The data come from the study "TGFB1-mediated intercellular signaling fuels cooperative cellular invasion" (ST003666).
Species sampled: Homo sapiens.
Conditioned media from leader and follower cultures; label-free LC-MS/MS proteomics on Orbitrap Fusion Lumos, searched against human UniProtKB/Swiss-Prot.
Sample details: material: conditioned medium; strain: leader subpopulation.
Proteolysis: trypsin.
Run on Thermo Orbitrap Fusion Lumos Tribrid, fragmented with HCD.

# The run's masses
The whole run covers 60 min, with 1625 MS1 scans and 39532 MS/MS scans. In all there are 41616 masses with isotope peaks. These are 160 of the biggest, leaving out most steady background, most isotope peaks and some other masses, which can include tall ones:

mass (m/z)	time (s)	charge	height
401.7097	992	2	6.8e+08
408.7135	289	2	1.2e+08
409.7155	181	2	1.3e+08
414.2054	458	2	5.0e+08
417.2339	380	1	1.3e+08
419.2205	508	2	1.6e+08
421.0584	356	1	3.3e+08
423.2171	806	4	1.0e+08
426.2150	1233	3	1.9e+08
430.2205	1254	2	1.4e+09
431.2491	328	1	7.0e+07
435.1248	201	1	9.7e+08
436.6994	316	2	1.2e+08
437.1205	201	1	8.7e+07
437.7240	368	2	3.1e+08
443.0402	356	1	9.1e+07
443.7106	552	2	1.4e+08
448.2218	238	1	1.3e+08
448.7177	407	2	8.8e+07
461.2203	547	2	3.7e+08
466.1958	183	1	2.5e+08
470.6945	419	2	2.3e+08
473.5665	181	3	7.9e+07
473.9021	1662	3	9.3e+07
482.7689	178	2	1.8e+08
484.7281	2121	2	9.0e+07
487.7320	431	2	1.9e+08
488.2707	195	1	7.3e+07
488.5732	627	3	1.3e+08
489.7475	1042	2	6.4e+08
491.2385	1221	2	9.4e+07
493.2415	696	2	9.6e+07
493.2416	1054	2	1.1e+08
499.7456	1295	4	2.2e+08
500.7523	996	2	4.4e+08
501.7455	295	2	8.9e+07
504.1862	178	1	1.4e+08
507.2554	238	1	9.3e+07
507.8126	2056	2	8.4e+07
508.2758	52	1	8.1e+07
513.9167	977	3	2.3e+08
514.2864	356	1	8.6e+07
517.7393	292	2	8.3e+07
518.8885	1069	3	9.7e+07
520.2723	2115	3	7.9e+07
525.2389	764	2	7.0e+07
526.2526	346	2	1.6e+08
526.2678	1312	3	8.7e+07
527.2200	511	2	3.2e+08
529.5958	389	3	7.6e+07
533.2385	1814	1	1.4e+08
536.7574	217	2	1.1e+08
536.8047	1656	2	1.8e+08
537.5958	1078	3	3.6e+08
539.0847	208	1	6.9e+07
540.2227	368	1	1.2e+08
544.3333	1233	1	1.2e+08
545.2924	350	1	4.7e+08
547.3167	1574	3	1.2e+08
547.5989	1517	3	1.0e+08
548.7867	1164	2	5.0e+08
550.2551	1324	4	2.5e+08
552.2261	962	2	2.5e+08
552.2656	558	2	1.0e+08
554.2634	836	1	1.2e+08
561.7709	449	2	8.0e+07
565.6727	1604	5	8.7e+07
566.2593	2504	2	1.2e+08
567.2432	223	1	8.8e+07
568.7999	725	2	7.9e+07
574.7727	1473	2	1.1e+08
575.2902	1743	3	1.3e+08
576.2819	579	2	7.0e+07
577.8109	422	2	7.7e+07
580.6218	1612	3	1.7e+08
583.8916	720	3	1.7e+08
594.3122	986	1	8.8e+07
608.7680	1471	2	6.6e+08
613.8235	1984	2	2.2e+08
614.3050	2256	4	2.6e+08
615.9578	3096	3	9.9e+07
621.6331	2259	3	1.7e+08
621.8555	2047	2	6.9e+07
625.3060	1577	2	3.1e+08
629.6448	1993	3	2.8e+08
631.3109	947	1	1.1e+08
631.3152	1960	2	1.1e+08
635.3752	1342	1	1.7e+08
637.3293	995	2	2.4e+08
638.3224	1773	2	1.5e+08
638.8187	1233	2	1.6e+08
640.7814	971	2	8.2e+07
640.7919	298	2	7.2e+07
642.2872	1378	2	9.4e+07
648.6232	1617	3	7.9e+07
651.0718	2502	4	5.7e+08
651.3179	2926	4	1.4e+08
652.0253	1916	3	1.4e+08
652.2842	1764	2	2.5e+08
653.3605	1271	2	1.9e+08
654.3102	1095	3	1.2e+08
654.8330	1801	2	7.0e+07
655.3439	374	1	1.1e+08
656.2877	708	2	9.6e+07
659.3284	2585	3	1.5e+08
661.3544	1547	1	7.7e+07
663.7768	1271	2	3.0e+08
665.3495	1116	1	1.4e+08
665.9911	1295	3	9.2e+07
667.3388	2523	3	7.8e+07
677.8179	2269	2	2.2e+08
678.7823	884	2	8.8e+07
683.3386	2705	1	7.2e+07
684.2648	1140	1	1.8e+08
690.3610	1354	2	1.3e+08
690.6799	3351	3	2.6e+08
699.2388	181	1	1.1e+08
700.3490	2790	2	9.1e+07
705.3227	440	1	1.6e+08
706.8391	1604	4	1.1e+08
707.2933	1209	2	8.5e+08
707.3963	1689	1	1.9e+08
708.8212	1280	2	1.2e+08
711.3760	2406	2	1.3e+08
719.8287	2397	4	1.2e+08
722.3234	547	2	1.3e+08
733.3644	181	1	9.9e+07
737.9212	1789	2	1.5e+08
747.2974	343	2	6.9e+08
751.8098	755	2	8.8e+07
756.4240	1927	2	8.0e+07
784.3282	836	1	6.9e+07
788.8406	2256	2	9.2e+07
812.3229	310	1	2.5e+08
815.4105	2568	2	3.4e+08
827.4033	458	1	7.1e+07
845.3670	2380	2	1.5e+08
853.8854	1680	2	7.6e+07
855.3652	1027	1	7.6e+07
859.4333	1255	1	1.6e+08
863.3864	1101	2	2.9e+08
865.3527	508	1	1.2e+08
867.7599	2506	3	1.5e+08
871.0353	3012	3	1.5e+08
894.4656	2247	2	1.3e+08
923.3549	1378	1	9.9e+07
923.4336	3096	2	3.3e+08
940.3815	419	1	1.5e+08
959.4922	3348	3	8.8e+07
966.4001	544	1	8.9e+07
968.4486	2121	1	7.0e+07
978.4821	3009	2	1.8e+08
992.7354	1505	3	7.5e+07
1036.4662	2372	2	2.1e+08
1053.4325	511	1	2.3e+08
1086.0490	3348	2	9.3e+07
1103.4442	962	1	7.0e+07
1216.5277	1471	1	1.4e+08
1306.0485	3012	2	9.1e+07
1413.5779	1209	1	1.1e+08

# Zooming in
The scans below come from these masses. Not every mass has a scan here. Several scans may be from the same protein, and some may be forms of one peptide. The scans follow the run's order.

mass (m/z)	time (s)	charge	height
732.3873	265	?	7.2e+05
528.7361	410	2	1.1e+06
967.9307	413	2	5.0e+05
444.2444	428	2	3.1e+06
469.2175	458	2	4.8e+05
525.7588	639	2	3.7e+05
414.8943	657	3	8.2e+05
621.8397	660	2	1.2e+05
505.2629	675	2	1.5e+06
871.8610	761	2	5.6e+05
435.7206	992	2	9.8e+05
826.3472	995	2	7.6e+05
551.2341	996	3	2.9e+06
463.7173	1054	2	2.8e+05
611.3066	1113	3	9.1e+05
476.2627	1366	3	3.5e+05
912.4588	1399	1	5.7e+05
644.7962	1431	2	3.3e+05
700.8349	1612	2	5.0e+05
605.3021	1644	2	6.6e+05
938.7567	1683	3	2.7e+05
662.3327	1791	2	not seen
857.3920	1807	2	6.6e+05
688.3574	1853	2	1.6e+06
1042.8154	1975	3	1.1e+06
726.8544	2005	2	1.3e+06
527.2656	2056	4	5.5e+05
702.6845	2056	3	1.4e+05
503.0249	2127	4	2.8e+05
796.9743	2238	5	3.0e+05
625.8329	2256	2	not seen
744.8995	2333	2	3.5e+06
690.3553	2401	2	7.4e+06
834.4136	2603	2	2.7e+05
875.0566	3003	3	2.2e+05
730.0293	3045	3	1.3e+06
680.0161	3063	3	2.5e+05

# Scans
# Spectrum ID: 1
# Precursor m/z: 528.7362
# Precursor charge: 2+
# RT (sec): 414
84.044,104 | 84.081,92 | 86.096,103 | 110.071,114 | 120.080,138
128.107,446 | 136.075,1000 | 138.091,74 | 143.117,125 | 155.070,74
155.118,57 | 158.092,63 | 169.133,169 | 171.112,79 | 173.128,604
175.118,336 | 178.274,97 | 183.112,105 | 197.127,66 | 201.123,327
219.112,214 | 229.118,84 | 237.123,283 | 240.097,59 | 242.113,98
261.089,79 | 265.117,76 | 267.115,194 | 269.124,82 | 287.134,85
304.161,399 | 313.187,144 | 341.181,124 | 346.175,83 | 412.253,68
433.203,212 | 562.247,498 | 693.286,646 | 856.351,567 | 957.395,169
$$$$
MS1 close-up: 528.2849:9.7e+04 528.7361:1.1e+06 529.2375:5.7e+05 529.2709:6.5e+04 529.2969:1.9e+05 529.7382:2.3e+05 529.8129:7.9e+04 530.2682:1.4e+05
Rank 1: VTYMEEER
How sure: 0.99
Peak annotations: 175.118 = y1 +R | 304.161 = y2 +E | 433.203 = y3 +E | 562.247 = y4 +E | 693.286 = y5 +M | 856.351 = y6 +Y | 957.395 = y7 +T | 201.123 = b2 +VT | 158.092 = y1-NH3 | 287.134 = y2-NH3 | 183.112 = b2-H2O | 346.175 = b3-H2O | 173.128 = a2 | 237.123 = internal-TY-CO | 261.089 = internal-ME | 265.117 = internal-TY | 84.044 = imm(E-H2O) | 136.075 = imm(Y)

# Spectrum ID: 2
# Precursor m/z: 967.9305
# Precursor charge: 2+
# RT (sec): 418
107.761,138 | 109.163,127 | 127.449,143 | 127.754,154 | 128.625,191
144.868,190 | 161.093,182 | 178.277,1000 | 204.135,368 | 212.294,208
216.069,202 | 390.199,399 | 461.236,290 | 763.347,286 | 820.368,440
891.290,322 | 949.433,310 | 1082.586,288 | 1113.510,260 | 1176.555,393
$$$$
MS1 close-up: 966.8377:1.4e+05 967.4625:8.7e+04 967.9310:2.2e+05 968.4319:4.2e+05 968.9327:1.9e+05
Rank 1: EPTSSEQGGLEGSGSAAGEGK
How sure: 0.90
Peak annotations: 204.135 = y2 +GK | 390.199 = y4 +GE | 461.236 = y5 +A | 763.347 = y9 | 820.368 = y10 +G | 949.433 = y11 +E | 1176.555 = y14 +GGL

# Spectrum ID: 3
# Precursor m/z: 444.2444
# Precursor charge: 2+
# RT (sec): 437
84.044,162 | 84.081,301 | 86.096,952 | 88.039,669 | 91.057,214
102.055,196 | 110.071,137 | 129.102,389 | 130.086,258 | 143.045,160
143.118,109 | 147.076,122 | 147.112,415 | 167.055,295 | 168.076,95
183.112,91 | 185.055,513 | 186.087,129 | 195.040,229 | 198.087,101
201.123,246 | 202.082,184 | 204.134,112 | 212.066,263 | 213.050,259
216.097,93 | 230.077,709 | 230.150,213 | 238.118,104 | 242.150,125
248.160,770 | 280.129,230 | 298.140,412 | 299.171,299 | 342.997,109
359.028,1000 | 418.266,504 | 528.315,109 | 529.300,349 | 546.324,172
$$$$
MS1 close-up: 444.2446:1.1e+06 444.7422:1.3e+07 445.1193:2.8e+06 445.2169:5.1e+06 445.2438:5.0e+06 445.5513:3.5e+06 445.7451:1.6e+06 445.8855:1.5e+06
Rank 1: SAVTTVVNP
How sure: 0.60
Other candidates: anything else, 0.40
Peak annotations: 529.300 = y5 | 230.150 = a3

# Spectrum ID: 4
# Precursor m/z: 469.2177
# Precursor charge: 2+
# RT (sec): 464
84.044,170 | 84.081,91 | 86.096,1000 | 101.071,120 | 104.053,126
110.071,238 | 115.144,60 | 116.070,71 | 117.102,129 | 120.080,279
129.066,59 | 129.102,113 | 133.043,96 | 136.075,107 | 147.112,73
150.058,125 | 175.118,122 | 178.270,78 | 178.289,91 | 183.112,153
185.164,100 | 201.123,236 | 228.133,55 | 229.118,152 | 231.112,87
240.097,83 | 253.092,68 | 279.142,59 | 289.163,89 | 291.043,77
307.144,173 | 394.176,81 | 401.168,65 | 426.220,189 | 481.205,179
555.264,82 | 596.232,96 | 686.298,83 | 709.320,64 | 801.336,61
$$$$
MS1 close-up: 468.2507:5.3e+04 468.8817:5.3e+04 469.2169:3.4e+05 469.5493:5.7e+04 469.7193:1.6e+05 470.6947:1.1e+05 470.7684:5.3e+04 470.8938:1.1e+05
Rank 1: LDLDSSC[Carbamidomethyl]K
How sure: 0.99
Peak annotations: 147.112 = y1 +K | 307.144 = y2 +C[Carbamidomethyl] | 394.176 = y3 +S | 481.205 = y4 +S | 596.232 = y5 +D | 709.320 = y6 +L | 229.118 = b2 +LD | 129.102 = y1-H2O | 201.123 = a2 | 84.081 = imm(K-NH3) | 86.096 = imm(L/I) | 133.043 = imm(C(cam))

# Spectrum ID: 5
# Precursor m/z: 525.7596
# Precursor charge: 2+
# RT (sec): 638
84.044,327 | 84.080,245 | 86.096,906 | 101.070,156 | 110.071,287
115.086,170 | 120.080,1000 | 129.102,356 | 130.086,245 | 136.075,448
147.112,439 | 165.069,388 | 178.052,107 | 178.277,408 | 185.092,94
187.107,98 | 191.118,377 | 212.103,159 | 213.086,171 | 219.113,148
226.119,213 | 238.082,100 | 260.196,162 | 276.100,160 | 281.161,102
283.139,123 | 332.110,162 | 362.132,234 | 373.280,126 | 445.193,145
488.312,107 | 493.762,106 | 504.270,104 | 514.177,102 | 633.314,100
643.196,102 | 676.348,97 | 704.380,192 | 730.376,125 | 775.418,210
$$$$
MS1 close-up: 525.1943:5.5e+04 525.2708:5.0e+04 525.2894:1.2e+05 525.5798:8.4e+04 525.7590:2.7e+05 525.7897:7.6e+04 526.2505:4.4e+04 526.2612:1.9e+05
Rank 1: M[Oxidation]QASEDLLK
How sure: 0.99
Peak annotations: 147.112 = y1 +K | 260.196 = y2 +L | 373.280 = y3 +L | 704.380 = y6 +SED | 775.418 = y7 +A | 276.100 = b2 +M[Oxidation]Q | 129.102 = y1-H2O | 130.086 = y1-NH3 | 212.103 = b2-CH4SO | 283.139 = b3-CH4SO | 493.762 = parent-CH4SO++ | 332.110 = internal-SED | 445.193 = internal-SEDL | 84.044 = imm(E-H2O) | 84.080 = imm(K-NH3) | 86.096 = imm(L/I) | 101.070 = imm(Q)

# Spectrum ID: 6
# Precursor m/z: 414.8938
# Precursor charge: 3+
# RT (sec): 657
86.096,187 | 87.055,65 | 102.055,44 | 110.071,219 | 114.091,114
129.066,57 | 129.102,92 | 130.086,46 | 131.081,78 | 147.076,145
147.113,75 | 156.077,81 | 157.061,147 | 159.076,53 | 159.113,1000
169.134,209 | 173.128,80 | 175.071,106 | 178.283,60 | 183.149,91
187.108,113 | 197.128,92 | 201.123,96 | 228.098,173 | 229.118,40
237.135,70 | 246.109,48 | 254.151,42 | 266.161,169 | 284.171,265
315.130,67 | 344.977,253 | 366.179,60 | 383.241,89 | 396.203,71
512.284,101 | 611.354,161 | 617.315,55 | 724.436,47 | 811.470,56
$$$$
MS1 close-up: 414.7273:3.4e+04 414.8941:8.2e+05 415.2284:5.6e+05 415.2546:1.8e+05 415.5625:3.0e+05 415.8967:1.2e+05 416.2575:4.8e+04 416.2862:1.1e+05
Rank 1: SVSSASLVEVHK
How sure: 0.99
Peak annotations: 147.113 = y1 +K | 284.171 = y2 +H | 383.241 = y3 +V | 512.284 = y4 +E | 611.354 = y5 +V | 724.436 = y6 +L | 811.470 = y7 +S | 187.108 = b2 +SV | 129.102 = y1-H2O | 130.086 = y1-NH3 | 266.161 = y2-H2O | 159.113 = a2 | 131.081 = internal-SA-CO | 147.076 = internal-SS-CO | 157.061 = internal-SS-H2O | 159.076 = internal-SA | 173.128 = internal-SL-CO | 175.071 = internal-SS | 201.123 = internal-SL | 228.098 = internal-SSA-H2O | 229.118 = internal-VE | 237.135 = internal-VH | 246.109 = internal-SSA | 366.179 = internal-EVH | 86.096 = imm(L/I) | 102.055 = imm(E) | 110.071 = imm(H)

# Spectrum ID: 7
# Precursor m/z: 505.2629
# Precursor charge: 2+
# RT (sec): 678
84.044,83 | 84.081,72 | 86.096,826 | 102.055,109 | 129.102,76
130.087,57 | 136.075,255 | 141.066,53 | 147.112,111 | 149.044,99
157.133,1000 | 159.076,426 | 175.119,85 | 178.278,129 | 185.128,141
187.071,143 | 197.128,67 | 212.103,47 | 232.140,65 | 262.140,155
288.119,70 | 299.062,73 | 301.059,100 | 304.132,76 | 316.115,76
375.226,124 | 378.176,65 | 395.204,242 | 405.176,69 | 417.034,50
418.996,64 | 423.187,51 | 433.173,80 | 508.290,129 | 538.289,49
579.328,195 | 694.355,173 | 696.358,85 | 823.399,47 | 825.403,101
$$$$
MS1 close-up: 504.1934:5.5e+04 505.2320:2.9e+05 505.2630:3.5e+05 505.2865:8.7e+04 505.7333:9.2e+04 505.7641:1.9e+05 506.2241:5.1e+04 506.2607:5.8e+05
Rank 1: AIEGTYIDK
How sure: 0.99
Peak annotations: 147.112 = y1 +K | 262.140 = y2 +D | 375.226 = y3 +I | 538.289 = y4 +Y | 696.358 = y6 +GT | 825.403 = y7 +E | 185.128 = b2 +AI | 129.102 = y1-H2O | 130.087 = y1-NH3 | 157.133 = a2 | 141.066 = internal-GT-H2O | 159.076 = internal-GT | 187.071 = internal-EG | 288.119 = internal-EGT | 84.044 = imm(E-H2O) | 84.081 = imm(K-NH3) | 86.096 = imm(L/I) | 102.055 = imm(E) | 136.075 = imm(Y)

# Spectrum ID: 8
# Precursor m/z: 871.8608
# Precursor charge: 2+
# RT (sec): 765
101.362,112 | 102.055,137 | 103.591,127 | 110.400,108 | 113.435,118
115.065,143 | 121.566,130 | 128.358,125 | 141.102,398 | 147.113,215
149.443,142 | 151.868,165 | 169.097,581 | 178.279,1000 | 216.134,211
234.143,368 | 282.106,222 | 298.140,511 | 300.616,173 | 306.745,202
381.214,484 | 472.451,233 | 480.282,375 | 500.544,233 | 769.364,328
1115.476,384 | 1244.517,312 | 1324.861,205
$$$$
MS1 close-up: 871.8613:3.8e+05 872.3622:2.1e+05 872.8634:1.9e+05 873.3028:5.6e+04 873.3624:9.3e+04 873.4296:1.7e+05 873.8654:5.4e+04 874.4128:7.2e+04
Rank 1: NSPAEEGSSDC[Carbamidomethyl]EVFSK
How sure: 0.90
Peak annotations: 147.113 = y1 +K | 234.143 = y2 +S | 381.214 = y3 +F | 480.282 = y4 +V | 769.364 = y6 +C[Carbamidomethyl]E | 1115.476 = y10 | 1244.517 = y11 +E | 216.134 = y2-H2O | 282.106 = b3-NH3 | 298.140 = internal-PAE | 102.055 = imm(E)

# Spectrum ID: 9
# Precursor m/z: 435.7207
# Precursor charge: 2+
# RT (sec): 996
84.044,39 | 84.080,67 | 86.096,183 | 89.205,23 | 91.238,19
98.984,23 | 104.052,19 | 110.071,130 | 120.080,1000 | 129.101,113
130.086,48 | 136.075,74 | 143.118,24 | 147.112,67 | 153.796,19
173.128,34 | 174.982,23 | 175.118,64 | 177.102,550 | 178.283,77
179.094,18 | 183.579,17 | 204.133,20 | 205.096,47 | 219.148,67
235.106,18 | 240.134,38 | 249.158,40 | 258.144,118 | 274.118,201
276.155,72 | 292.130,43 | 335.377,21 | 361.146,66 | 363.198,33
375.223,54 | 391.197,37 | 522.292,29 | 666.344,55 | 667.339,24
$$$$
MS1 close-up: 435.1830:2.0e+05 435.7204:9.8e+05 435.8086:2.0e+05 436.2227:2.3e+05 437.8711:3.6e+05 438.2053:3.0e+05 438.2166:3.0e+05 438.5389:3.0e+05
Rank 1: GFGSFVEK
How sure: 0.98
Peak annotations: 147.112 = y1 +K | 276.155 = y2 +E | 375.223 = y3 +V | 522.292 = y4 +F | 666.344 = y6 +GS | 205.096 = b2 +GF | 129.101 = y1-H2O | 130.086 = y1-NH3 | 258.144 = y2-H2O | 177.102 = a2 | 235.106 = internal-SF | 274.118 = internal-FGS-H2O | 292.130 = internal-FGS | 391.197 = internal-GSFV | 84.044 = imm(E-H2O) | 84.080 = imm(K-NH3) | 120.080 = imm(F)

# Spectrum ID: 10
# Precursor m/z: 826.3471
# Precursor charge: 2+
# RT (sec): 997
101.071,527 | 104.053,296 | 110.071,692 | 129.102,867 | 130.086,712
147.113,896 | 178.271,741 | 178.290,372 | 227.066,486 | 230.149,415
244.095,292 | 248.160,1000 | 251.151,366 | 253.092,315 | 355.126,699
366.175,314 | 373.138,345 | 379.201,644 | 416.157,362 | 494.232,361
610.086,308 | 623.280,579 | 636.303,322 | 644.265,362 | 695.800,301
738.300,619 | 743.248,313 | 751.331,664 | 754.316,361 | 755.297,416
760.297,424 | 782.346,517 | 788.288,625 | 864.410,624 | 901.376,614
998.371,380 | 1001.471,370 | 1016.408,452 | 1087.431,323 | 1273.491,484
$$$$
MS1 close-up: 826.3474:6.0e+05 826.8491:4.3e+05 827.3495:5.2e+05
Rank 1: EDQYDHLDAADMTK
How sure: 0.99
Peak annotations: 147.113 = y1 +K | 248.160 = y2 +T | 379.201 = y3 +M | 494.232 = y4 +D | 636.303 = y6 +AA | 751.331 = y7 +D | 864.410 = y8 +L | 1001.471 = y9 +H | 373.138 = b3 +EDQ | 788.288 = b6 +YDH | 901.376 = b7 +L | 1016.408 = b8 +D | 1087.431 = b9 +A | 1273.491 = b11 +AD | 129.102 = y1-H2O | 130.086 = y1-NH3 | 230.149 = y2-H2O | 695.800 = y12-NH3++ | 227.066 = b2-H2O | 355.126 = b3-H2O | 998.371 = b8-H2O | 244.095 = internal-DQ | 251.151 = internal-HL | 253.092 = internal-DH | 366.175 = internal-DHL | 416.157 = internal-YDH | 101.071 = imm(Q) | 104.053 = imm(M) | 110.071 = imm(H)

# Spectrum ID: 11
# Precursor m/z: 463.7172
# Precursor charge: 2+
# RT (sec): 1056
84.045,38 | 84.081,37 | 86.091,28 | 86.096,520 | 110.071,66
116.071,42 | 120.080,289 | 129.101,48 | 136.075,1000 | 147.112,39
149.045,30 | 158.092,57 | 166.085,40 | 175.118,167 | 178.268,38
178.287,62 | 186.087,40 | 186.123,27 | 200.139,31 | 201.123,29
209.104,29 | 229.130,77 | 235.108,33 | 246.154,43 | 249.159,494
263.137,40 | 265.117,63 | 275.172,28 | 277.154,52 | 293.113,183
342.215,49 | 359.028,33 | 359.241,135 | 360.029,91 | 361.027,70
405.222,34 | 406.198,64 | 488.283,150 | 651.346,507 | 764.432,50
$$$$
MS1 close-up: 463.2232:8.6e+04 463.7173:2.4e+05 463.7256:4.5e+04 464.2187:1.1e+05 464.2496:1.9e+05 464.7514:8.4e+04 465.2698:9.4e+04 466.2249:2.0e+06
Rank 1: not identified

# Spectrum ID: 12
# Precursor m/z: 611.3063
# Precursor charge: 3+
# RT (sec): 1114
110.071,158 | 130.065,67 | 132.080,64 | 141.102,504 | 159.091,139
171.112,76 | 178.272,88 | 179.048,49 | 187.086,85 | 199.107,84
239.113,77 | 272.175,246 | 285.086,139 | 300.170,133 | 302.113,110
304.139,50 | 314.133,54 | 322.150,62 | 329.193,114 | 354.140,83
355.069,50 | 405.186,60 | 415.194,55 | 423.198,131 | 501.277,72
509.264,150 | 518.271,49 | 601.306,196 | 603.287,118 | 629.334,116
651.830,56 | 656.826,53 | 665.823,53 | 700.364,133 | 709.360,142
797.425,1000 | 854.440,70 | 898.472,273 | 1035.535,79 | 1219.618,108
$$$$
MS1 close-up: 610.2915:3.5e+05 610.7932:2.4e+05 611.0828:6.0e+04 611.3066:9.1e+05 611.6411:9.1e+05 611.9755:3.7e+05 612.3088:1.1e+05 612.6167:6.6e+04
Rank 1: IWDPTPSHTPAGAATPGR
How sure: 0.99
Peak annotations: 329.193 = y3 +PGR | 501.277 = y5 +AT | 629.334 = y7 +GA | 700.364 = y8 +A | 797.425 = y9 +P | 898.472 = y10 +T | 1035.535 = y11 +H | 518.271 = y11++ | 1219.618 = y13 +PS | 709.360 = y15++ +PT | 300.170 = b2 +IW | 415.194 = b3 +D | 509.264 = y11-H2O++ | 601.306 = y13-H2O++ | 651.830 = y14-H2O++ | 272.175 = a2 | 171.112 = internal-PT-CO | 199.107 = internal-PT | 239.113 = internal-HT | 302.113 = internal-WD | 304.139 = internal-PSH-H2O | 314.133 = internal-DPT | 322.150 = internal-PSH | 423.198 = internal-TPSH | 110.071 = imm(H) | 159.091 = imm(W)

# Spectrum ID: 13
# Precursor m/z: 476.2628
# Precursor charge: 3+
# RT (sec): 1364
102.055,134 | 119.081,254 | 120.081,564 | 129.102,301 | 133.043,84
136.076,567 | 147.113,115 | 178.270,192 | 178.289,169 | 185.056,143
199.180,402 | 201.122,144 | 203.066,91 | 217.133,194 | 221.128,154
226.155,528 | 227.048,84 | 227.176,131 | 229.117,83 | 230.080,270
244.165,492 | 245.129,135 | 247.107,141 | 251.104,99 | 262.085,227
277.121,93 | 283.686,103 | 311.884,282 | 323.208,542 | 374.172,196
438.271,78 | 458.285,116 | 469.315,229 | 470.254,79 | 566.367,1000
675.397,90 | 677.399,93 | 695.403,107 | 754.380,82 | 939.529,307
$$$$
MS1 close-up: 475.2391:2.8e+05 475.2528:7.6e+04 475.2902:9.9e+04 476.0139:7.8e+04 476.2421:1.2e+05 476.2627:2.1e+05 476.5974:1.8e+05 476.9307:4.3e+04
Rank 1: ILTC[Carbamidomethyl]PFEPPKPK
How sure: 0.99
Peak annotations: 147.113 = y1 +K | 244.165 = y2 +P | 469.315 = y4 +PK | 566.367 = y5 +P | 283.686 = y5++ | 695.403 = y6 +E | 939.529 = y8 +PF | 227.176 = b2 +IL | 129.102 = y1-H2O | 226.155 = y2-H2O | 677.399 = y6-H2O | 199.180 = a2 | 470.254 = parent-H2O+++ | 323.208 = internal-PPK | 374.172 = internal-PFE | 102.055 = imm(E) | 120.081 = imm(F) | 133.043 = imm(C(cam))

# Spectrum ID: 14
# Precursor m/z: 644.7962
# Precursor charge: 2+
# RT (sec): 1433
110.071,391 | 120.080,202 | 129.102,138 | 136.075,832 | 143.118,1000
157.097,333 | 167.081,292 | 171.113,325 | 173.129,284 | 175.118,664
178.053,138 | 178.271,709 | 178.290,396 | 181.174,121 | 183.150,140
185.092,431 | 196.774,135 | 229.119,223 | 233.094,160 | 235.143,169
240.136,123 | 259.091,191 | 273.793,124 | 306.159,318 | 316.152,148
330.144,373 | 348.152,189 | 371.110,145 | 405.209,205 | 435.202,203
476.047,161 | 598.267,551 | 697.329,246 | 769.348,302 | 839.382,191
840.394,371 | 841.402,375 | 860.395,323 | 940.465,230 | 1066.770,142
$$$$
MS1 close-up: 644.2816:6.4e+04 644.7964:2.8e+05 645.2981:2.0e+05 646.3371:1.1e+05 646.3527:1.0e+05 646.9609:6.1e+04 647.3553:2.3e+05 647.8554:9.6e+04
Rank 1: AVEEYVYEMR
How sure: 0.99
Peak annotations: 175.118 = y1 +R | 306.159 = y2 +M | 435.202 = y3 +E | 598.267 = y4 +Y | 697.329 = y5 +V | 860.395 = y6 +Y | 171.113 = b2 +AV | 143.118 = a2 | 136.075 = imm(Y)

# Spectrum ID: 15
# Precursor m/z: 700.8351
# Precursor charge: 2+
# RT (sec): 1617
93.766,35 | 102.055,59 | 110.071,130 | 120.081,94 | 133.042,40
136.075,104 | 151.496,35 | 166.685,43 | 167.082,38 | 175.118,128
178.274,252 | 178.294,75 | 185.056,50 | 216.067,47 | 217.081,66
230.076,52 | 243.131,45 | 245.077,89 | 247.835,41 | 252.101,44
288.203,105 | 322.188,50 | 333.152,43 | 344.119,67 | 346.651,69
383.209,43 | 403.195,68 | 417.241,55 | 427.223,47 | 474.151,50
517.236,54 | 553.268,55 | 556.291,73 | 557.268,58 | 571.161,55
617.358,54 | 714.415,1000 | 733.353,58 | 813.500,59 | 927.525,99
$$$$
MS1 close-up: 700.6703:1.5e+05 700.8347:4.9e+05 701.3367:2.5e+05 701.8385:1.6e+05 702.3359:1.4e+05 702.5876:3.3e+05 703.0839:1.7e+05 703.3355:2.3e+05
Rank 1: DENDNVPSIEIR
How sure: 0.99
Peak annotations: 175.118 = y1 +R | 288.203 = y2 +I | 417.241 = y3 +E | 617.358 = y5 +SI | 714.415 = y6 +P | 927.525 = y8 +NV | 245.077 = b2 +DE | 474.151 = b4 +ND | 571.161 = b5-NH3 | 217.081 = a2 | 230.076 = internal-ND | 344.119 = internal-NDN | 102.055 = imm(E)

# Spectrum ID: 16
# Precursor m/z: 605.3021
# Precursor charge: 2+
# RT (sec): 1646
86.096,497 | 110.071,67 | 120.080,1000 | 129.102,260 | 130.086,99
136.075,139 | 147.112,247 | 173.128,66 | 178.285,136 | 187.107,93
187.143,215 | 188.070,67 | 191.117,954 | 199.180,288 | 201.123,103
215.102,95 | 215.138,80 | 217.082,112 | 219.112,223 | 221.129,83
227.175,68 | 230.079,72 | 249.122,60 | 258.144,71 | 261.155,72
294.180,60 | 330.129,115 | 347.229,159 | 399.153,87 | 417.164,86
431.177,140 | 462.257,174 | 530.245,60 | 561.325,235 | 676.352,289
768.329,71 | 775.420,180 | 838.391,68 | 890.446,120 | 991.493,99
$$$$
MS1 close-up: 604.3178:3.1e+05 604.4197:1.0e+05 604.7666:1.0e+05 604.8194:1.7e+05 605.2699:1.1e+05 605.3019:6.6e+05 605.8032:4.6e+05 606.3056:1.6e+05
Rank 1: AFTDVDVDSIK
How sure: 0.99
Peak annotations: 147.112 = y1 +K | 347.229 = y3 +SI | 462.257 = y4 +D | 561.325 = y5 +V | 676.352 = y6 +D | 775.420 = y7 +V | 890.446 = y8 +D | 991.493 = y9 +T | 219.112 = b2 +AF | 129.102 = y1-H2O | 130.086 = y1-NH3 | 191.117 = a2 | 173.128 = internal-SI-CO | 187.107 = internal-DV-CO | 201.123 = internal-SI | 215.102 = internal-DV | 217.082 = internal-TD | 221.129 = internal-FT-CO | 249.122 = internal-FT | 330.129 = internal-DVD | 417.164 = internal-DVDS | 431.177 = internal-TDVD | 86.096 = imm(L/I) | 120.080 = imm(F)

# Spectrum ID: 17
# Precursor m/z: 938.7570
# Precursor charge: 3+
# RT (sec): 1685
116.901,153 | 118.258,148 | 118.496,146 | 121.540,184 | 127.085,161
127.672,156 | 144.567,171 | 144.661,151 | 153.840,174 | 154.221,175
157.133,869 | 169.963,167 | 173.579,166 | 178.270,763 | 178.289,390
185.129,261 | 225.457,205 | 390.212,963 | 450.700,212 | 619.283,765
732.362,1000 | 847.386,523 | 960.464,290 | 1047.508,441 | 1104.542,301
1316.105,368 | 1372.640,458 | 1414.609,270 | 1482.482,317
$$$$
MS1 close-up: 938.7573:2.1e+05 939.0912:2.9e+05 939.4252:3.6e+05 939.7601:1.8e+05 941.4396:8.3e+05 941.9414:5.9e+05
Rank 1: ALDDEEAGGRPAMEPGNGSLDLGGDSAGR
How sure: 0.90
Peak annotations: 390.212 = y4 | 619.283 = y7 +GGD | 732.362 = y8 +L | 847.386 = y9 +D | 960.464 = y10 +L | 1047.508 = y11 +S | 1104.542 = y12 +G | 1372.640 = y15 +PGN | 185.129 = b2 +AL | 157.133 = a2

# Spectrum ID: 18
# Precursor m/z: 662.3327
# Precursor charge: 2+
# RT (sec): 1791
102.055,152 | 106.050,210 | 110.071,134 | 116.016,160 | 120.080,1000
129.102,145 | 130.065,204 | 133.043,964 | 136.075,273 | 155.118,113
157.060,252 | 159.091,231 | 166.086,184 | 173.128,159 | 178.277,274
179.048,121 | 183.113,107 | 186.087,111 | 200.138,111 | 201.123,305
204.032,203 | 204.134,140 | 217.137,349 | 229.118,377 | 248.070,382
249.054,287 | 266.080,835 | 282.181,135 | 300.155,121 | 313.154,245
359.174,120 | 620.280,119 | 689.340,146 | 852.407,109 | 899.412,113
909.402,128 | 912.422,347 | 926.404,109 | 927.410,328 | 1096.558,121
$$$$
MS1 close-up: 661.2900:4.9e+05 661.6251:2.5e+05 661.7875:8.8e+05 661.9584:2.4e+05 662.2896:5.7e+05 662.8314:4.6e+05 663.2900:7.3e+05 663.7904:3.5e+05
Rank 1: MLNLYIENEGK
How sure: 0.75
Other candidates: anything else, 0.25
Peak annotations: 204.134 = y2 +GK | 689.340 = y6 | 852.407 = y7 +Y | 359.174 = b3 +MLN | 129.102 = y1-H2O | 217.137 = a2 | 102.055 = imm(E) | 136.075 = imm(Y)

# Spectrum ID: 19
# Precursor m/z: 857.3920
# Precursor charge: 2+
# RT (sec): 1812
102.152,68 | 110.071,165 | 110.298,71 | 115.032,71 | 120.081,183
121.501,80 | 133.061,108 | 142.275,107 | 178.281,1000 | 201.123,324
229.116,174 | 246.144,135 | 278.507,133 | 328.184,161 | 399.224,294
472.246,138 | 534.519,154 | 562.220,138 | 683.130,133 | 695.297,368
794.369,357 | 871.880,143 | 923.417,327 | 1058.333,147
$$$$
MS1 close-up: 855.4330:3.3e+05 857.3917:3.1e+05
Rank 1: DLEAEHVEVEDTTLN
How sure: 0.90
Peak annotations: 133.061 = y1 +N | 246.144 = y2 +L | 229.116 = b2 +DL | 695.297 = b6 | 794.369 = b7 +V | 923.417 = b8 +E | 201.123 = a2 | 328.184 = internal-VEV | 110.071 = imm(H)

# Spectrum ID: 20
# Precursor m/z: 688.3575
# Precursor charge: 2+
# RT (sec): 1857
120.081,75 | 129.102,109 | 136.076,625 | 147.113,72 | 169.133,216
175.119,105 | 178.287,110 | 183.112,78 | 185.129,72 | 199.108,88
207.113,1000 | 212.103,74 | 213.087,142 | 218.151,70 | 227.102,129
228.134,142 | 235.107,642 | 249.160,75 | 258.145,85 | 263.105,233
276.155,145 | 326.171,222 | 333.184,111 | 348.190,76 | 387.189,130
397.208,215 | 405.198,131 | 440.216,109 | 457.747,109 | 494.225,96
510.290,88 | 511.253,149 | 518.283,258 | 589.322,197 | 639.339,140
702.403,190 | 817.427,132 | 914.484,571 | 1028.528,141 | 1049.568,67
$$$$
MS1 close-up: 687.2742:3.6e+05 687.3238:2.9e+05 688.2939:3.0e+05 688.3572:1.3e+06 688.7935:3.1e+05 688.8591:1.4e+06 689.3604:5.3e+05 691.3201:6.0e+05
Rank 1: AYINPDLALEEK
How sure: 0.99
Peak annotations: 147.113 = y1 +K | 276.155 = y2 +E | 405.198 = y3 +E | 518.283 = y4 +L | 589.322 = y5 +A | 702.403 = y6 +L | 817.427 = y7 +D | 914.484 = y8 +P | 457.747 = y8++ | 1028.528 = y9 +N | 235.107 = b2 +AY | 348.190 = b3 +I | 129.102 = y1-H2O | 258.145 = y2-H2O | 387.189 = y3-H2O | 207.113 = a2 | 185.129 = internal-LA | 212.103 = internal-NP | 213.087 = internal-PD | 228.134 = internal-IN | 326.171 = internal-PDL | 397.208 = internal-PDLA | 440.216 = internal-INPD | 510.290 = internal-PDLAL | 639.339 = internal-PDLALE | 136.076 = imm(Y)

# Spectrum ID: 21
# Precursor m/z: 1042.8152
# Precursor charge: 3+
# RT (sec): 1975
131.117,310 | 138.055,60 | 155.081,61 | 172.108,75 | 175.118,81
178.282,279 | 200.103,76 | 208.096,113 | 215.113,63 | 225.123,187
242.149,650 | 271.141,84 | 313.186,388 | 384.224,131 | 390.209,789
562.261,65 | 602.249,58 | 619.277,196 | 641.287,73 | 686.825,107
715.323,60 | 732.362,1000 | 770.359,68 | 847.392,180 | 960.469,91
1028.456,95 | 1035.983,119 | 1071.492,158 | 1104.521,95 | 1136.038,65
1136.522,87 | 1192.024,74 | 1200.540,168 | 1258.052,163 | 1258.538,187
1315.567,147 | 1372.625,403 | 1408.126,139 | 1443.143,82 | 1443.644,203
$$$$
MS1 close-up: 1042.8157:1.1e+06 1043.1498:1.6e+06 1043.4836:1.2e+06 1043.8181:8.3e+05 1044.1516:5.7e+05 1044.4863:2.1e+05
Compared with scan 17, this peptide measures about 312.17 Da heavier. Shared peaks include that scan's y4, y7, y8, y9, y10, y12 and y15.
Rank 1: LQAALDDEEAGGRPAMEPGNGSLDLGGDSAGR
How sure: 0.99
Peak annotations: 175.118 = y1 +R | 390.209 = y4 +SAG | 562.261 = y6 +GD | 619.277 = y7 +G | 732.362 = y8 +L | 847.392 = y9 +D | 960.469 = y10 +L | 1104.521 = y12 +GS | 1372.625 = y15 +PGN | 686.825 = y15++ | 1035.983 = y22++ | 1071.492 = y23++ +A | 1136.038 = y24++ +E | 1200.540 = y25++ +E | 1258.052 = y26++ +D | 1315.567 = y27++ +D | 1443.143 = y30++ +AAL | 242.149 = b2 +LQ | 313.186 = b3 +A | 384.224 = b4 +A | 215.113 = y2-NH3 | 602.249 = y7-NH3 | 715.323 = y8-NH3 | 1192.024 = y25-NH3++ | 225.123 = b2-NH3 | 155.081 = internal-PG | 172.108 = internal-QA-CO | 200.103 = internal-QA | 271.141 = internal-QAA | 1443.644 = y30++ M+1

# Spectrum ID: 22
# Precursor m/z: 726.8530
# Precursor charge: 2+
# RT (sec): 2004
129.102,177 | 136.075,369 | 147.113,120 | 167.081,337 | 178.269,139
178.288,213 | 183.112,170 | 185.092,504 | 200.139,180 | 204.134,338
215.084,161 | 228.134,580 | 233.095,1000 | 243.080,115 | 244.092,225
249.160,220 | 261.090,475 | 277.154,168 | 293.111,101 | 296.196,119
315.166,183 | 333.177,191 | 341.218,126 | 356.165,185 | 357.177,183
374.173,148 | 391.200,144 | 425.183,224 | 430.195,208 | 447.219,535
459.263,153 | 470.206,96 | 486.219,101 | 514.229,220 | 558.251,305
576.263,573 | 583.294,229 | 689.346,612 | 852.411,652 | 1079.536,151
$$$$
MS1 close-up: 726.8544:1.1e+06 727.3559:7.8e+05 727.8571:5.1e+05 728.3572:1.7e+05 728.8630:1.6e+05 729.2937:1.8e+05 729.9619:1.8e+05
Rank 1: EMLNLYIENEGK
How sure: 0.99
Peak annotations: 147.113 = y1 +K | 204.134 = y2 +G | 333.177 = y3 +E | 447.219 = y4 +N | 576.263 = y5 +E | 689.346 = y6 +I | 852.411 = y7 +Y | 1079.536 = y9 +NL | 261.090 = b2 +EM | 374.173 = b3 +L | 129.102 = y1-H2O | 315.166 = y3-H2O | 430.195 = y4-NH3 | 558.251 = y5-H2O | 243.080 = b2-H2O | 356.165 = b3-H2O | 470.206 = b4-H2O | 583.294 = b5-H2O | 233.095 = a2 | 200.139 = internal-LN-CO | 228.134 = internal-LN | 244.092 = internal-EN | 249.160 = internal-LY-CO | 277.154 = internal-LY | 341.218 = internal-LNL | 357.177 = internal-IEN | 391.200 = internal-NLY | 486.219 = internal-IENE | 136.075 = imm(Y)

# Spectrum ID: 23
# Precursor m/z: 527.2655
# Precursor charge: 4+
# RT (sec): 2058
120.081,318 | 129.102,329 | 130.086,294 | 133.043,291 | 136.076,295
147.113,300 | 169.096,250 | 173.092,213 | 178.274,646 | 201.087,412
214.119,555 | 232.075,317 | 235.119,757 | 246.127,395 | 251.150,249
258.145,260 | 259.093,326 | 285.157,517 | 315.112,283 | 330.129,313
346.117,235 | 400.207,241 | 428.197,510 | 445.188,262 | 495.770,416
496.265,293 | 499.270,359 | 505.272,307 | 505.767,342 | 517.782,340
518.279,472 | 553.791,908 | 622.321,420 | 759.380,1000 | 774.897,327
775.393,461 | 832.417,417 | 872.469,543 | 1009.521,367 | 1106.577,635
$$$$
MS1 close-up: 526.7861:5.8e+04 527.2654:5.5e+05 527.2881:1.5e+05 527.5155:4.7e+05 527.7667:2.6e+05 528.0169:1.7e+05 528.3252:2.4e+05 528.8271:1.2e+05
Rank 1: VNAC[Carbamidomethyl]LAEELPHIHAFEQK
How sure: 0.99
Peak annotations: 147.113 = y1 +K | 622.321 = y5 | 759.380 = y6 +H | 872.469 = y7 +I | 1009.521 = y8 +H | 505.272 = y8++ | 1106.577 = y9 +P | 553.791 = y9++ | 774.897 = y13++ | 214.119 = b2 +VN | 285.157 = b3 +A | 445.188 = b4 +C[Carbamidomethyl] | 129.102 = y1-H2O | 130.086 = y1-NH3 | 258.145 = y2-NH3 | 496.265 = y8-H2O++ | 173.092 = internal-AE-CO | 201.087 = internal-AE | 232.075 = internal-AC[Carbamidomethyl] | 235.119 = internal-PH | 251.150 = internal-HI | 259.093 = internal-EE | 330.129 = internal-AEE | 346.117 = internal-NAC[Carbamidomethyl] | 120.081 = imm(F) | 133.043 = imm(C(cam)) | 775.393 = y13++ M+1

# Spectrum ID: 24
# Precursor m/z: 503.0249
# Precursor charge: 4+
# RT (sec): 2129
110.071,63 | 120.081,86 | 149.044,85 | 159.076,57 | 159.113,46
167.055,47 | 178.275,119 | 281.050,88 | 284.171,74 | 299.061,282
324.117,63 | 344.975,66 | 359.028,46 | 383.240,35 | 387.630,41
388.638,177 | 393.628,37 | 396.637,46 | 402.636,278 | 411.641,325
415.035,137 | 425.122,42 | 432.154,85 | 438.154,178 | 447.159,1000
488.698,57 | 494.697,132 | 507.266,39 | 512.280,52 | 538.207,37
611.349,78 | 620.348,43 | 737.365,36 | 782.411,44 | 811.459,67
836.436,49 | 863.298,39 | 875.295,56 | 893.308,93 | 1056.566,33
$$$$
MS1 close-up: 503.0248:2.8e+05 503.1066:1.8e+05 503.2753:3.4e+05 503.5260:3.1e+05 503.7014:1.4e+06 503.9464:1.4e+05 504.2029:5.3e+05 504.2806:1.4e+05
Against scan 6, this peptide measures about 766.41 Da heavier. The peaks in common include scan 6's y2, y3, y4, y5 and y7.
Rank 1: VNVHGIFSVSSASLVEVHK
How sure: 0.90
Peak annotations: 284.171 = y2 +HK | 383.240 = y3 +V | 512.280 = y4 +E | 611.349 = y5 +V | 811.459 = y7 +SL | 1056.566 = y10 +SSA | 507.266 = b5 | 620.348 = b6 +I | 836.436 = b8-H2O | 110.071 = imm(H) | 120.081 = imm(F)

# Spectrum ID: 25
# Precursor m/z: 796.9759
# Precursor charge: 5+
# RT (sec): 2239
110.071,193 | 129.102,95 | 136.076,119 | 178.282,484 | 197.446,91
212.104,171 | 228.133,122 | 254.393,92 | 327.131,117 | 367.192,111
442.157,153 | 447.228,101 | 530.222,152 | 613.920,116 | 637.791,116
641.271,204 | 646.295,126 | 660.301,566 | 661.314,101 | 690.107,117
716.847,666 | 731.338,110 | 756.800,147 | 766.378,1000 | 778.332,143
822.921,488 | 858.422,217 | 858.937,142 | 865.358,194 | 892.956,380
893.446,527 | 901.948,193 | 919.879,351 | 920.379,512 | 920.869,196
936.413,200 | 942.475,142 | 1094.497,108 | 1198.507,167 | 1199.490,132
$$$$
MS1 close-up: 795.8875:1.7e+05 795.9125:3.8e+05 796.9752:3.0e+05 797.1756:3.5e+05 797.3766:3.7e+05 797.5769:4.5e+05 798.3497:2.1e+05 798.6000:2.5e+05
Rank 1: VLGTHTSDEQNHLVIASVQLPNDDAQFDASHYDSEK
How sure: 0.90
Peak annotations: 641.271 = y5 | 778.332 = y6 +H | 865.358 = y7 +S | 936.413 = y8 +A | 1198.507 = y10 +FD | 919.879 = y16++ | 660.301 = b12++ | 716.847 = b13++ +L | 766.378 = b14++ +V | 822.921 = b15++ +I | 901.948 = b17++ +AS | 129.102 = y1-H2O | 892.956 = b17-H2O++ | 893.446 = b17-NH3++ | 942.475 = b18-H2O++ | 212.104 = internal-PN | 228.133 = internal-VQ | 327.131 = internal-PND | 442.157 = internal-PNDD | 110.071 = imm(H) | 136.076 = imm(Y) | 920.379 = y16++ M+1

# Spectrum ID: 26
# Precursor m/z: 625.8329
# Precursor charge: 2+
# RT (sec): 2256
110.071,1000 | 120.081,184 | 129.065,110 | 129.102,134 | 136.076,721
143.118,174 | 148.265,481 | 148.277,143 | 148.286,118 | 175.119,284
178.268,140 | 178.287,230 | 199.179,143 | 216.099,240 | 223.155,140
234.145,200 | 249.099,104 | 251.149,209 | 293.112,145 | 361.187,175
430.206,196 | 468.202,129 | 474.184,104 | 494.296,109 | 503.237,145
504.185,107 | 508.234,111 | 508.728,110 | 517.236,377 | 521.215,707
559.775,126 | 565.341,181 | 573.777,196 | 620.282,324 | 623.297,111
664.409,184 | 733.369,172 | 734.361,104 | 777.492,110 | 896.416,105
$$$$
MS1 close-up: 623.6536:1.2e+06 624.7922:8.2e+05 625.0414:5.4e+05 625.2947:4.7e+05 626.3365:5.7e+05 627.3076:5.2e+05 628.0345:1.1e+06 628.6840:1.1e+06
Rank 1: TNEELVAFLSK
How sure: 0.90
Peak annotations: 234.145 = y2 +SK | 494.296 = y4 +FL | 565.341 = y5 +A | 664.409 = y6 +V | 777.492 = y7 +L | 216.099 = b2 +TN | 474.184 = b4 +EE | 129.102 = y1-H2O | 120.081 = imm(F)

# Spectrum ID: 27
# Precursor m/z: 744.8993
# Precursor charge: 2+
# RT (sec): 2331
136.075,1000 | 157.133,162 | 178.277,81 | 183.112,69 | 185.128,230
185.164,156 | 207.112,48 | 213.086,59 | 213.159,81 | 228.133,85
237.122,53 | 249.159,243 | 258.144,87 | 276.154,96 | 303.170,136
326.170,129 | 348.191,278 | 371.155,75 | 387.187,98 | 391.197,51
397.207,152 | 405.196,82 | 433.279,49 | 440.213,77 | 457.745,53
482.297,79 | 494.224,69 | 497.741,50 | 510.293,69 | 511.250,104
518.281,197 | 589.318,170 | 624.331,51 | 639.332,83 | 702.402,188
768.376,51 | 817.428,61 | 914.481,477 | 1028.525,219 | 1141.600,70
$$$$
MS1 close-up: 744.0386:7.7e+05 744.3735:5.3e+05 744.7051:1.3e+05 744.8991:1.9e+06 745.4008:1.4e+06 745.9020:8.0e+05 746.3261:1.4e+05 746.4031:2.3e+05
Against scan 20, this peptide measures about 113.08 Da heavier. Shared peaks include that scan's y3, y4, y5, y6, y7, y8, y8++ and y9. Moved by the same mass: scan 20's b2 to 348.191 (b3 here).
Rank 1: LAYINPDLALEEK
How sure: 0.99
Peak annotations: 276.154 = y2 +EK | 405.196 = y3 +E | 518.281 = y4 +L | 589.318 = y5 +A | 702.402 = y6 +L | 817.428 = y7 +D | 914.481 = y8 +P | 457.745 = y8++ | 1028.525 = y9 +N | 1141.600 = y10 +I | 185.128 = b2 +LA | 348.191 = b3 +Y | 258.144 = y2-H2O | 387.187 = y3-H2O | 157.133 = a2 | 213.086 = internal-PD | 228.133 = internal-IN | 326.170 = internal-PDL | 391.197 = internal-YIN | 397.207 = internal-PDLA | 440.213 = internal-INPD | 510.293 = internal-PDLAL | 639.332 = internal-PDLALE | 136.075 = imm(Y)

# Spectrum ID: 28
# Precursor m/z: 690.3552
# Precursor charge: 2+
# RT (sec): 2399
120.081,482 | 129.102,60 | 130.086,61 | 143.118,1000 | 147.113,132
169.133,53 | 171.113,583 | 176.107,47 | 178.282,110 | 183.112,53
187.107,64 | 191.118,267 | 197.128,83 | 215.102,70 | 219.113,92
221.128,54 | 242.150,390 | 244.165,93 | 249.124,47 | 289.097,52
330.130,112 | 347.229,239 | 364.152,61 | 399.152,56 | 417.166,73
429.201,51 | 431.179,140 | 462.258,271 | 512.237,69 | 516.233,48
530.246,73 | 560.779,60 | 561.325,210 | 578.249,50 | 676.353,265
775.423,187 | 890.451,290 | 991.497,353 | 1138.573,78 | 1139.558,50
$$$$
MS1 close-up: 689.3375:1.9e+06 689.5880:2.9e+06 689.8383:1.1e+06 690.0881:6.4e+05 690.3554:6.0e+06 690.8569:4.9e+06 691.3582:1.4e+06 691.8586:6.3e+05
Compared with scan 16, this peptide measures about 170.11 Da heavier. The peaks in common include scan 16's y1, y3, y4, y5, y6, y7, y8 and y9.
Rank 1: GLAFTDVDVDSIK
How sure: 0.99
Peak annotations: 147.113 = y1 +K | 347.229 = y3 +SI | 462.258 = y4 +D | 561.325 = y5 +V | 676.353 = y6 +D | 775.423 = y7 +V | 890.451 = y8 +D | 991.497 = y9 +T | 1138.573 = y10 +F | 171.113 = b2 +GL | 242.150 = b3 +A | 129.102 = y1-H2O | 130.086 = y1-NH3 | 560.779 = y10-H2O++ | 143.118 = a2 | 187.107 = internal-DV-CO | 191.118 = internal-AF-CO | 215.102 = internal-DV | 219.113 = internal-AF | 221.128 = internal-FT-CO | 249.124 = internal-FT | 330.130 = internal-DVD | 364.152 = internal-FTD | 429.201 = internal-DVDV | 431.179 = internal-TDVD | 120.081 = imm(F)

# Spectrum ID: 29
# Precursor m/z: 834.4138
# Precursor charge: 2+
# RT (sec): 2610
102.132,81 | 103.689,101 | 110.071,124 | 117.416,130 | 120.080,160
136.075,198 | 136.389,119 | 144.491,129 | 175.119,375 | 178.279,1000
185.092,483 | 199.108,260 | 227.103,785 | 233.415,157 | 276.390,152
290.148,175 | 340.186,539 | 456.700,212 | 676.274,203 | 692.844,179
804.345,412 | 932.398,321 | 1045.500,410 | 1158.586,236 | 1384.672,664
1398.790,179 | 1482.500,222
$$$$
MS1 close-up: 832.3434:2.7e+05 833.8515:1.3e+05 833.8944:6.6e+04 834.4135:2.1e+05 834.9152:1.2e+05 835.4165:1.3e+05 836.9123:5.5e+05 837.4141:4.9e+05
Rank 1: [Acetyl]-AAVPELLQQQEEDR
How sure: 0.99
Peak annotations: 175.119 = y1 +R | 290.148 = y2 +D | 804.345 = y6 | 932.398 = y7 +Q | 1045.500 = y8 +L | 1158.586 = y9 +L | 1384.672 = y11 +PE | 692.844 = y11++ | 185.092 = b2 +[Acetyl]-AA | 199.108 = internal-PE-CO | 227.103 = internal-PE | 340.186 = internal-PEL

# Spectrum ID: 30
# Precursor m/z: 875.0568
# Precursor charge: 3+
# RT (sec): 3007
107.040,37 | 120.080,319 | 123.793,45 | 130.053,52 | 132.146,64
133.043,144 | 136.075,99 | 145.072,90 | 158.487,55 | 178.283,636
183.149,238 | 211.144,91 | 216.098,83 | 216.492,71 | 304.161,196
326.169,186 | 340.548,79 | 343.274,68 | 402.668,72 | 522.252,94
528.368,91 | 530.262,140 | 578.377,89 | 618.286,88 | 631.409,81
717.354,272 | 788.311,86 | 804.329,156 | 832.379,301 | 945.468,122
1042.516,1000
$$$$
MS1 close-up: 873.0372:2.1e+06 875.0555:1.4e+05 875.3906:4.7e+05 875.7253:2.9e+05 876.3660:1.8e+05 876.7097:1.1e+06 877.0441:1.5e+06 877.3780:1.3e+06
Rank 1: TNTNVNC[Carbamidomethyl]PIEC[Carbamidomethyl]FMPLDVQADRE
How sure: 0.90
Peak annotations: 304.161 = y2 +RE | 618.286 = y5 +QAD | 717.354 = y6 +V | 832.379 = y7 +D | 945.468 = y8 +L | 1042.516 = y9 +P | 216.098 = b2 +TN | 530.262 = b5 +TNV | 804.329 = b7 +NC[Carbamidomethyl] | 183.149 = internal-PI-CO | 211.144 = internal-PI | 120.080 = imm(F) | 133.043 = imm(C(cam))

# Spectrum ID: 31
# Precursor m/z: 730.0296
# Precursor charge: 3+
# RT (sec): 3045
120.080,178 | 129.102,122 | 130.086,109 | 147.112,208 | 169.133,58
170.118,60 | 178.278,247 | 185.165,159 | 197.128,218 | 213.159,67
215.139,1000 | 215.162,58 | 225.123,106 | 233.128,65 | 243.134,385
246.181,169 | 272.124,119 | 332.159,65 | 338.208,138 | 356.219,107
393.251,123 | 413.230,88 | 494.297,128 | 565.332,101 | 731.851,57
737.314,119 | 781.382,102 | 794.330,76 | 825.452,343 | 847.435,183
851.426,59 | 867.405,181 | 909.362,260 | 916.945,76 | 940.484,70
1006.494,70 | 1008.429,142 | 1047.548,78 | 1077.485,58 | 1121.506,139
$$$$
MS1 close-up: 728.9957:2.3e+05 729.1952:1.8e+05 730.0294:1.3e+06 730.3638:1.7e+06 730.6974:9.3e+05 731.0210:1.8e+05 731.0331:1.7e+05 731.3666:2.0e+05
Rank 1: EIIELLFHKMTDDPMNNK
How sure: 0.60
Other candidates: anything else, 0.40
Peak annotations: 147.112 = y1 +K | 916.945 = y15++ | 243.134 = b2 +EI | 356.219 = b3 +I | 129.102 = y1-H2O | 130.086 = y1-NH3 | 225.123 = b2-H2O | 338.208 = b3-H2O | 215.139 = a2 | 413.230 = internal-FHK | 120.080 = imm(F)

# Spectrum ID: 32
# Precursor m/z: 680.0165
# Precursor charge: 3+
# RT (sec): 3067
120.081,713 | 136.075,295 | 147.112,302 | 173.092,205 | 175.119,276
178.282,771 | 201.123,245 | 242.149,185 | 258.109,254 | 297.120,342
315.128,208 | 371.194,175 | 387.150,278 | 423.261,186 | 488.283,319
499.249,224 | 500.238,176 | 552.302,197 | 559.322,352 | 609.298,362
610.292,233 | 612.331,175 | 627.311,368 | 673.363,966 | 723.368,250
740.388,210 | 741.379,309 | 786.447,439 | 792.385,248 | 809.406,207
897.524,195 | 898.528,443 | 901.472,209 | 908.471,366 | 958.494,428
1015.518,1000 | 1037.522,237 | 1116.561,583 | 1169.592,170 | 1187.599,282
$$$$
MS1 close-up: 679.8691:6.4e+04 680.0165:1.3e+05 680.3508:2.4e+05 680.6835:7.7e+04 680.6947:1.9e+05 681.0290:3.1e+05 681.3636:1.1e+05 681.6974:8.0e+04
Rank 1: LQQELEFLEVQEEYIK
How sure: 0.99
Peak annotations: 147.112 = y1 +K | 423.261 = y3 +YI | 552.302 = y4 +E | 809.406 = y6 +QE | 908.471 = y7 +V | 1037.522 = y8 +E | 242.149 = b2 +LQ | 499.249 = b4 +QE | 612.331 = b5 +L | 741.379 = b6 +E | 792.385 = y6-NH3 | 723.368 = b6-H2O | 371.194 = internal-QEL | 387.150 = internal-QEE | 120.081 = imm(F) | 136.075 = imm(Y)
Probable second peptide in the scan: EANLQALIATGGDINAAIER [z=3] - 175.119 = y1 | 315.128 = b3 | 488.283 = y4 | 559.322 = y5 | 627.311 = b6 | 673.363 = y6 | 740.388 = b7 | 786.447 = y7 | 901.472 = y8 | 958.494 = y9 | 1015.518 = y10 | 1116.561 = y11 | 1187.599 = y12

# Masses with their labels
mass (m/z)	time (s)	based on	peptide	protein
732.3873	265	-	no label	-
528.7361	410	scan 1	VTYMEEER	HSPA4
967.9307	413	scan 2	EPTSSEQGGLEGSGSAAGEGK	UBXN1
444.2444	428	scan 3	SAVTTVVNP (uncertain)	ITGB1, if the peptide is right
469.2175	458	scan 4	LDLDSSC[Carbamidomethyl]K	STIP1
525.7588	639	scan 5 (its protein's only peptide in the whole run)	M[Oxidation]QASEDLLK	NME2 (or a close relative) (rests on one peptide)
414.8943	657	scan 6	SVSSASLVEVHK	HSPA4
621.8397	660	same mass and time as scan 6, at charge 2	SVSSASLVEVHK	HSPA4
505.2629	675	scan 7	AIEGTYIDK	RPS11
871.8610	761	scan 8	NSPAEEGSSDC[Carbamidomethyl]EVFSK	HSPA4
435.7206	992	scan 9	GFGSFVEK	ITGB1 (or a close relative)
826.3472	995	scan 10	EDQYDHLDAADMTK	HSPA4
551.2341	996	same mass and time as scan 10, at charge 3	EDQYDHLDAADMTK	HSPA4
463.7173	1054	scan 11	no label	-
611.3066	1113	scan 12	IWDPTPSHTPAGAATPGR	SF3B1
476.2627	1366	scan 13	ILTC[Carbamidomethyl]PFEPPKPK	CCT5
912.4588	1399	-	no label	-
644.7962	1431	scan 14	AVEEYVYEMR	HSPA4
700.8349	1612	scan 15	DENDNVPSIEIR	PCDH7
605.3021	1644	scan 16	AFTDVDVDSIK	FN1
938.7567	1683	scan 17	ALDDEEAGGRPAMEPGNGSLDLGGDSAGR	HNRNPU
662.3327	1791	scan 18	MLNLYIENEGK (uncertain)	HSPA4, if the peptide is right
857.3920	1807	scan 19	DLEAEHVEVEDTTLN	BOLA2
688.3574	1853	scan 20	AYINPDLALEEK	STIP1
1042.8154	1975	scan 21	LQAALDDEEAGGRPAMEPGNGSLDLGGDSAGR	HNRNPU
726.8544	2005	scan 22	EMLNLYIENEGK	HSPA4
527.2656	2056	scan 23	VNAC[Carbamidomethyl]LAEELPHIHAFEQK	BOLA2
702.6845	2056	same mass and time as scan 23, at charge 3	VNAC[Carbamidomethyl]LAEELPHIHAFEQK	BOLA2
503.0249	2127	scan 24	VNVHGIFSVSSASLVEVHK	HSPA4
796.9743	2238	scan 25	VLGTHTSDEQNHLVIASVQLPNDDAQFDASHYDSEK	RBBP4
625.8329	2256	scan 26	TNEELVAFLSK	XYLT2
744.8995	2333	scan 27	LAYINPDLALEEK	STIP1
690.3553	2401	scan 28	GLAFTDVDVDSIK	FN1
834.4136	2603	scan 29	[Acetyl]-AAVPELLQQQEEDR	SNX5
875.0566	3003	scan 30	TNTNVNC[Carbamidomethyl]PIEC[Carbamidomethyl]FMPLDVQADRE	FN1
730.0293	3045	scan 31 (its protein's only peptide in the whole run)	EIIELLFHKMTDDPMNNK (uncertain)	VAV2, if the peptide is right (rests on one peptide)
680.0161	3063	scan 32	LQQELEFLEVQEEYIK	PSMC4

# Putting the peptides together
- Scans 1, 6, 8, 10, 14, 22 and 24: 7 peptides of Heat shock 70 kDa protein 4 (HSPA4, P34932). These scans cover residues 103-110, 407-422, 484-502, 592-603, 620-629 and 720-733 of its 840 residues. Scan 18 may belong here too.
- Scans 4, 20 and 27: 3 peptides of Stress-induced-phosphoprotein 1 (STIP1, P31948). These scans cover residues 352-364 and 455-462 of its 543 residues.
- Scans 16, 28 and 30: 3 peptides of Fibronectin (FN1, P02751). These scans cover residues 1728-1740 and 2452-2473 of its 2477 residues.
- Scans 17 and 21: 2 peptides of Heterogeneous nuclear ribonucleoprotein U (HNRNPU, Q00839). These scans cover residues 38-69 of its 825 residues.
- Scans 19 and 23: 2 peptides of BolA-like protein 2 (BOLA2, Q9H3K6). These scans cover residues 15-29 and 56-73 of its 86 residues.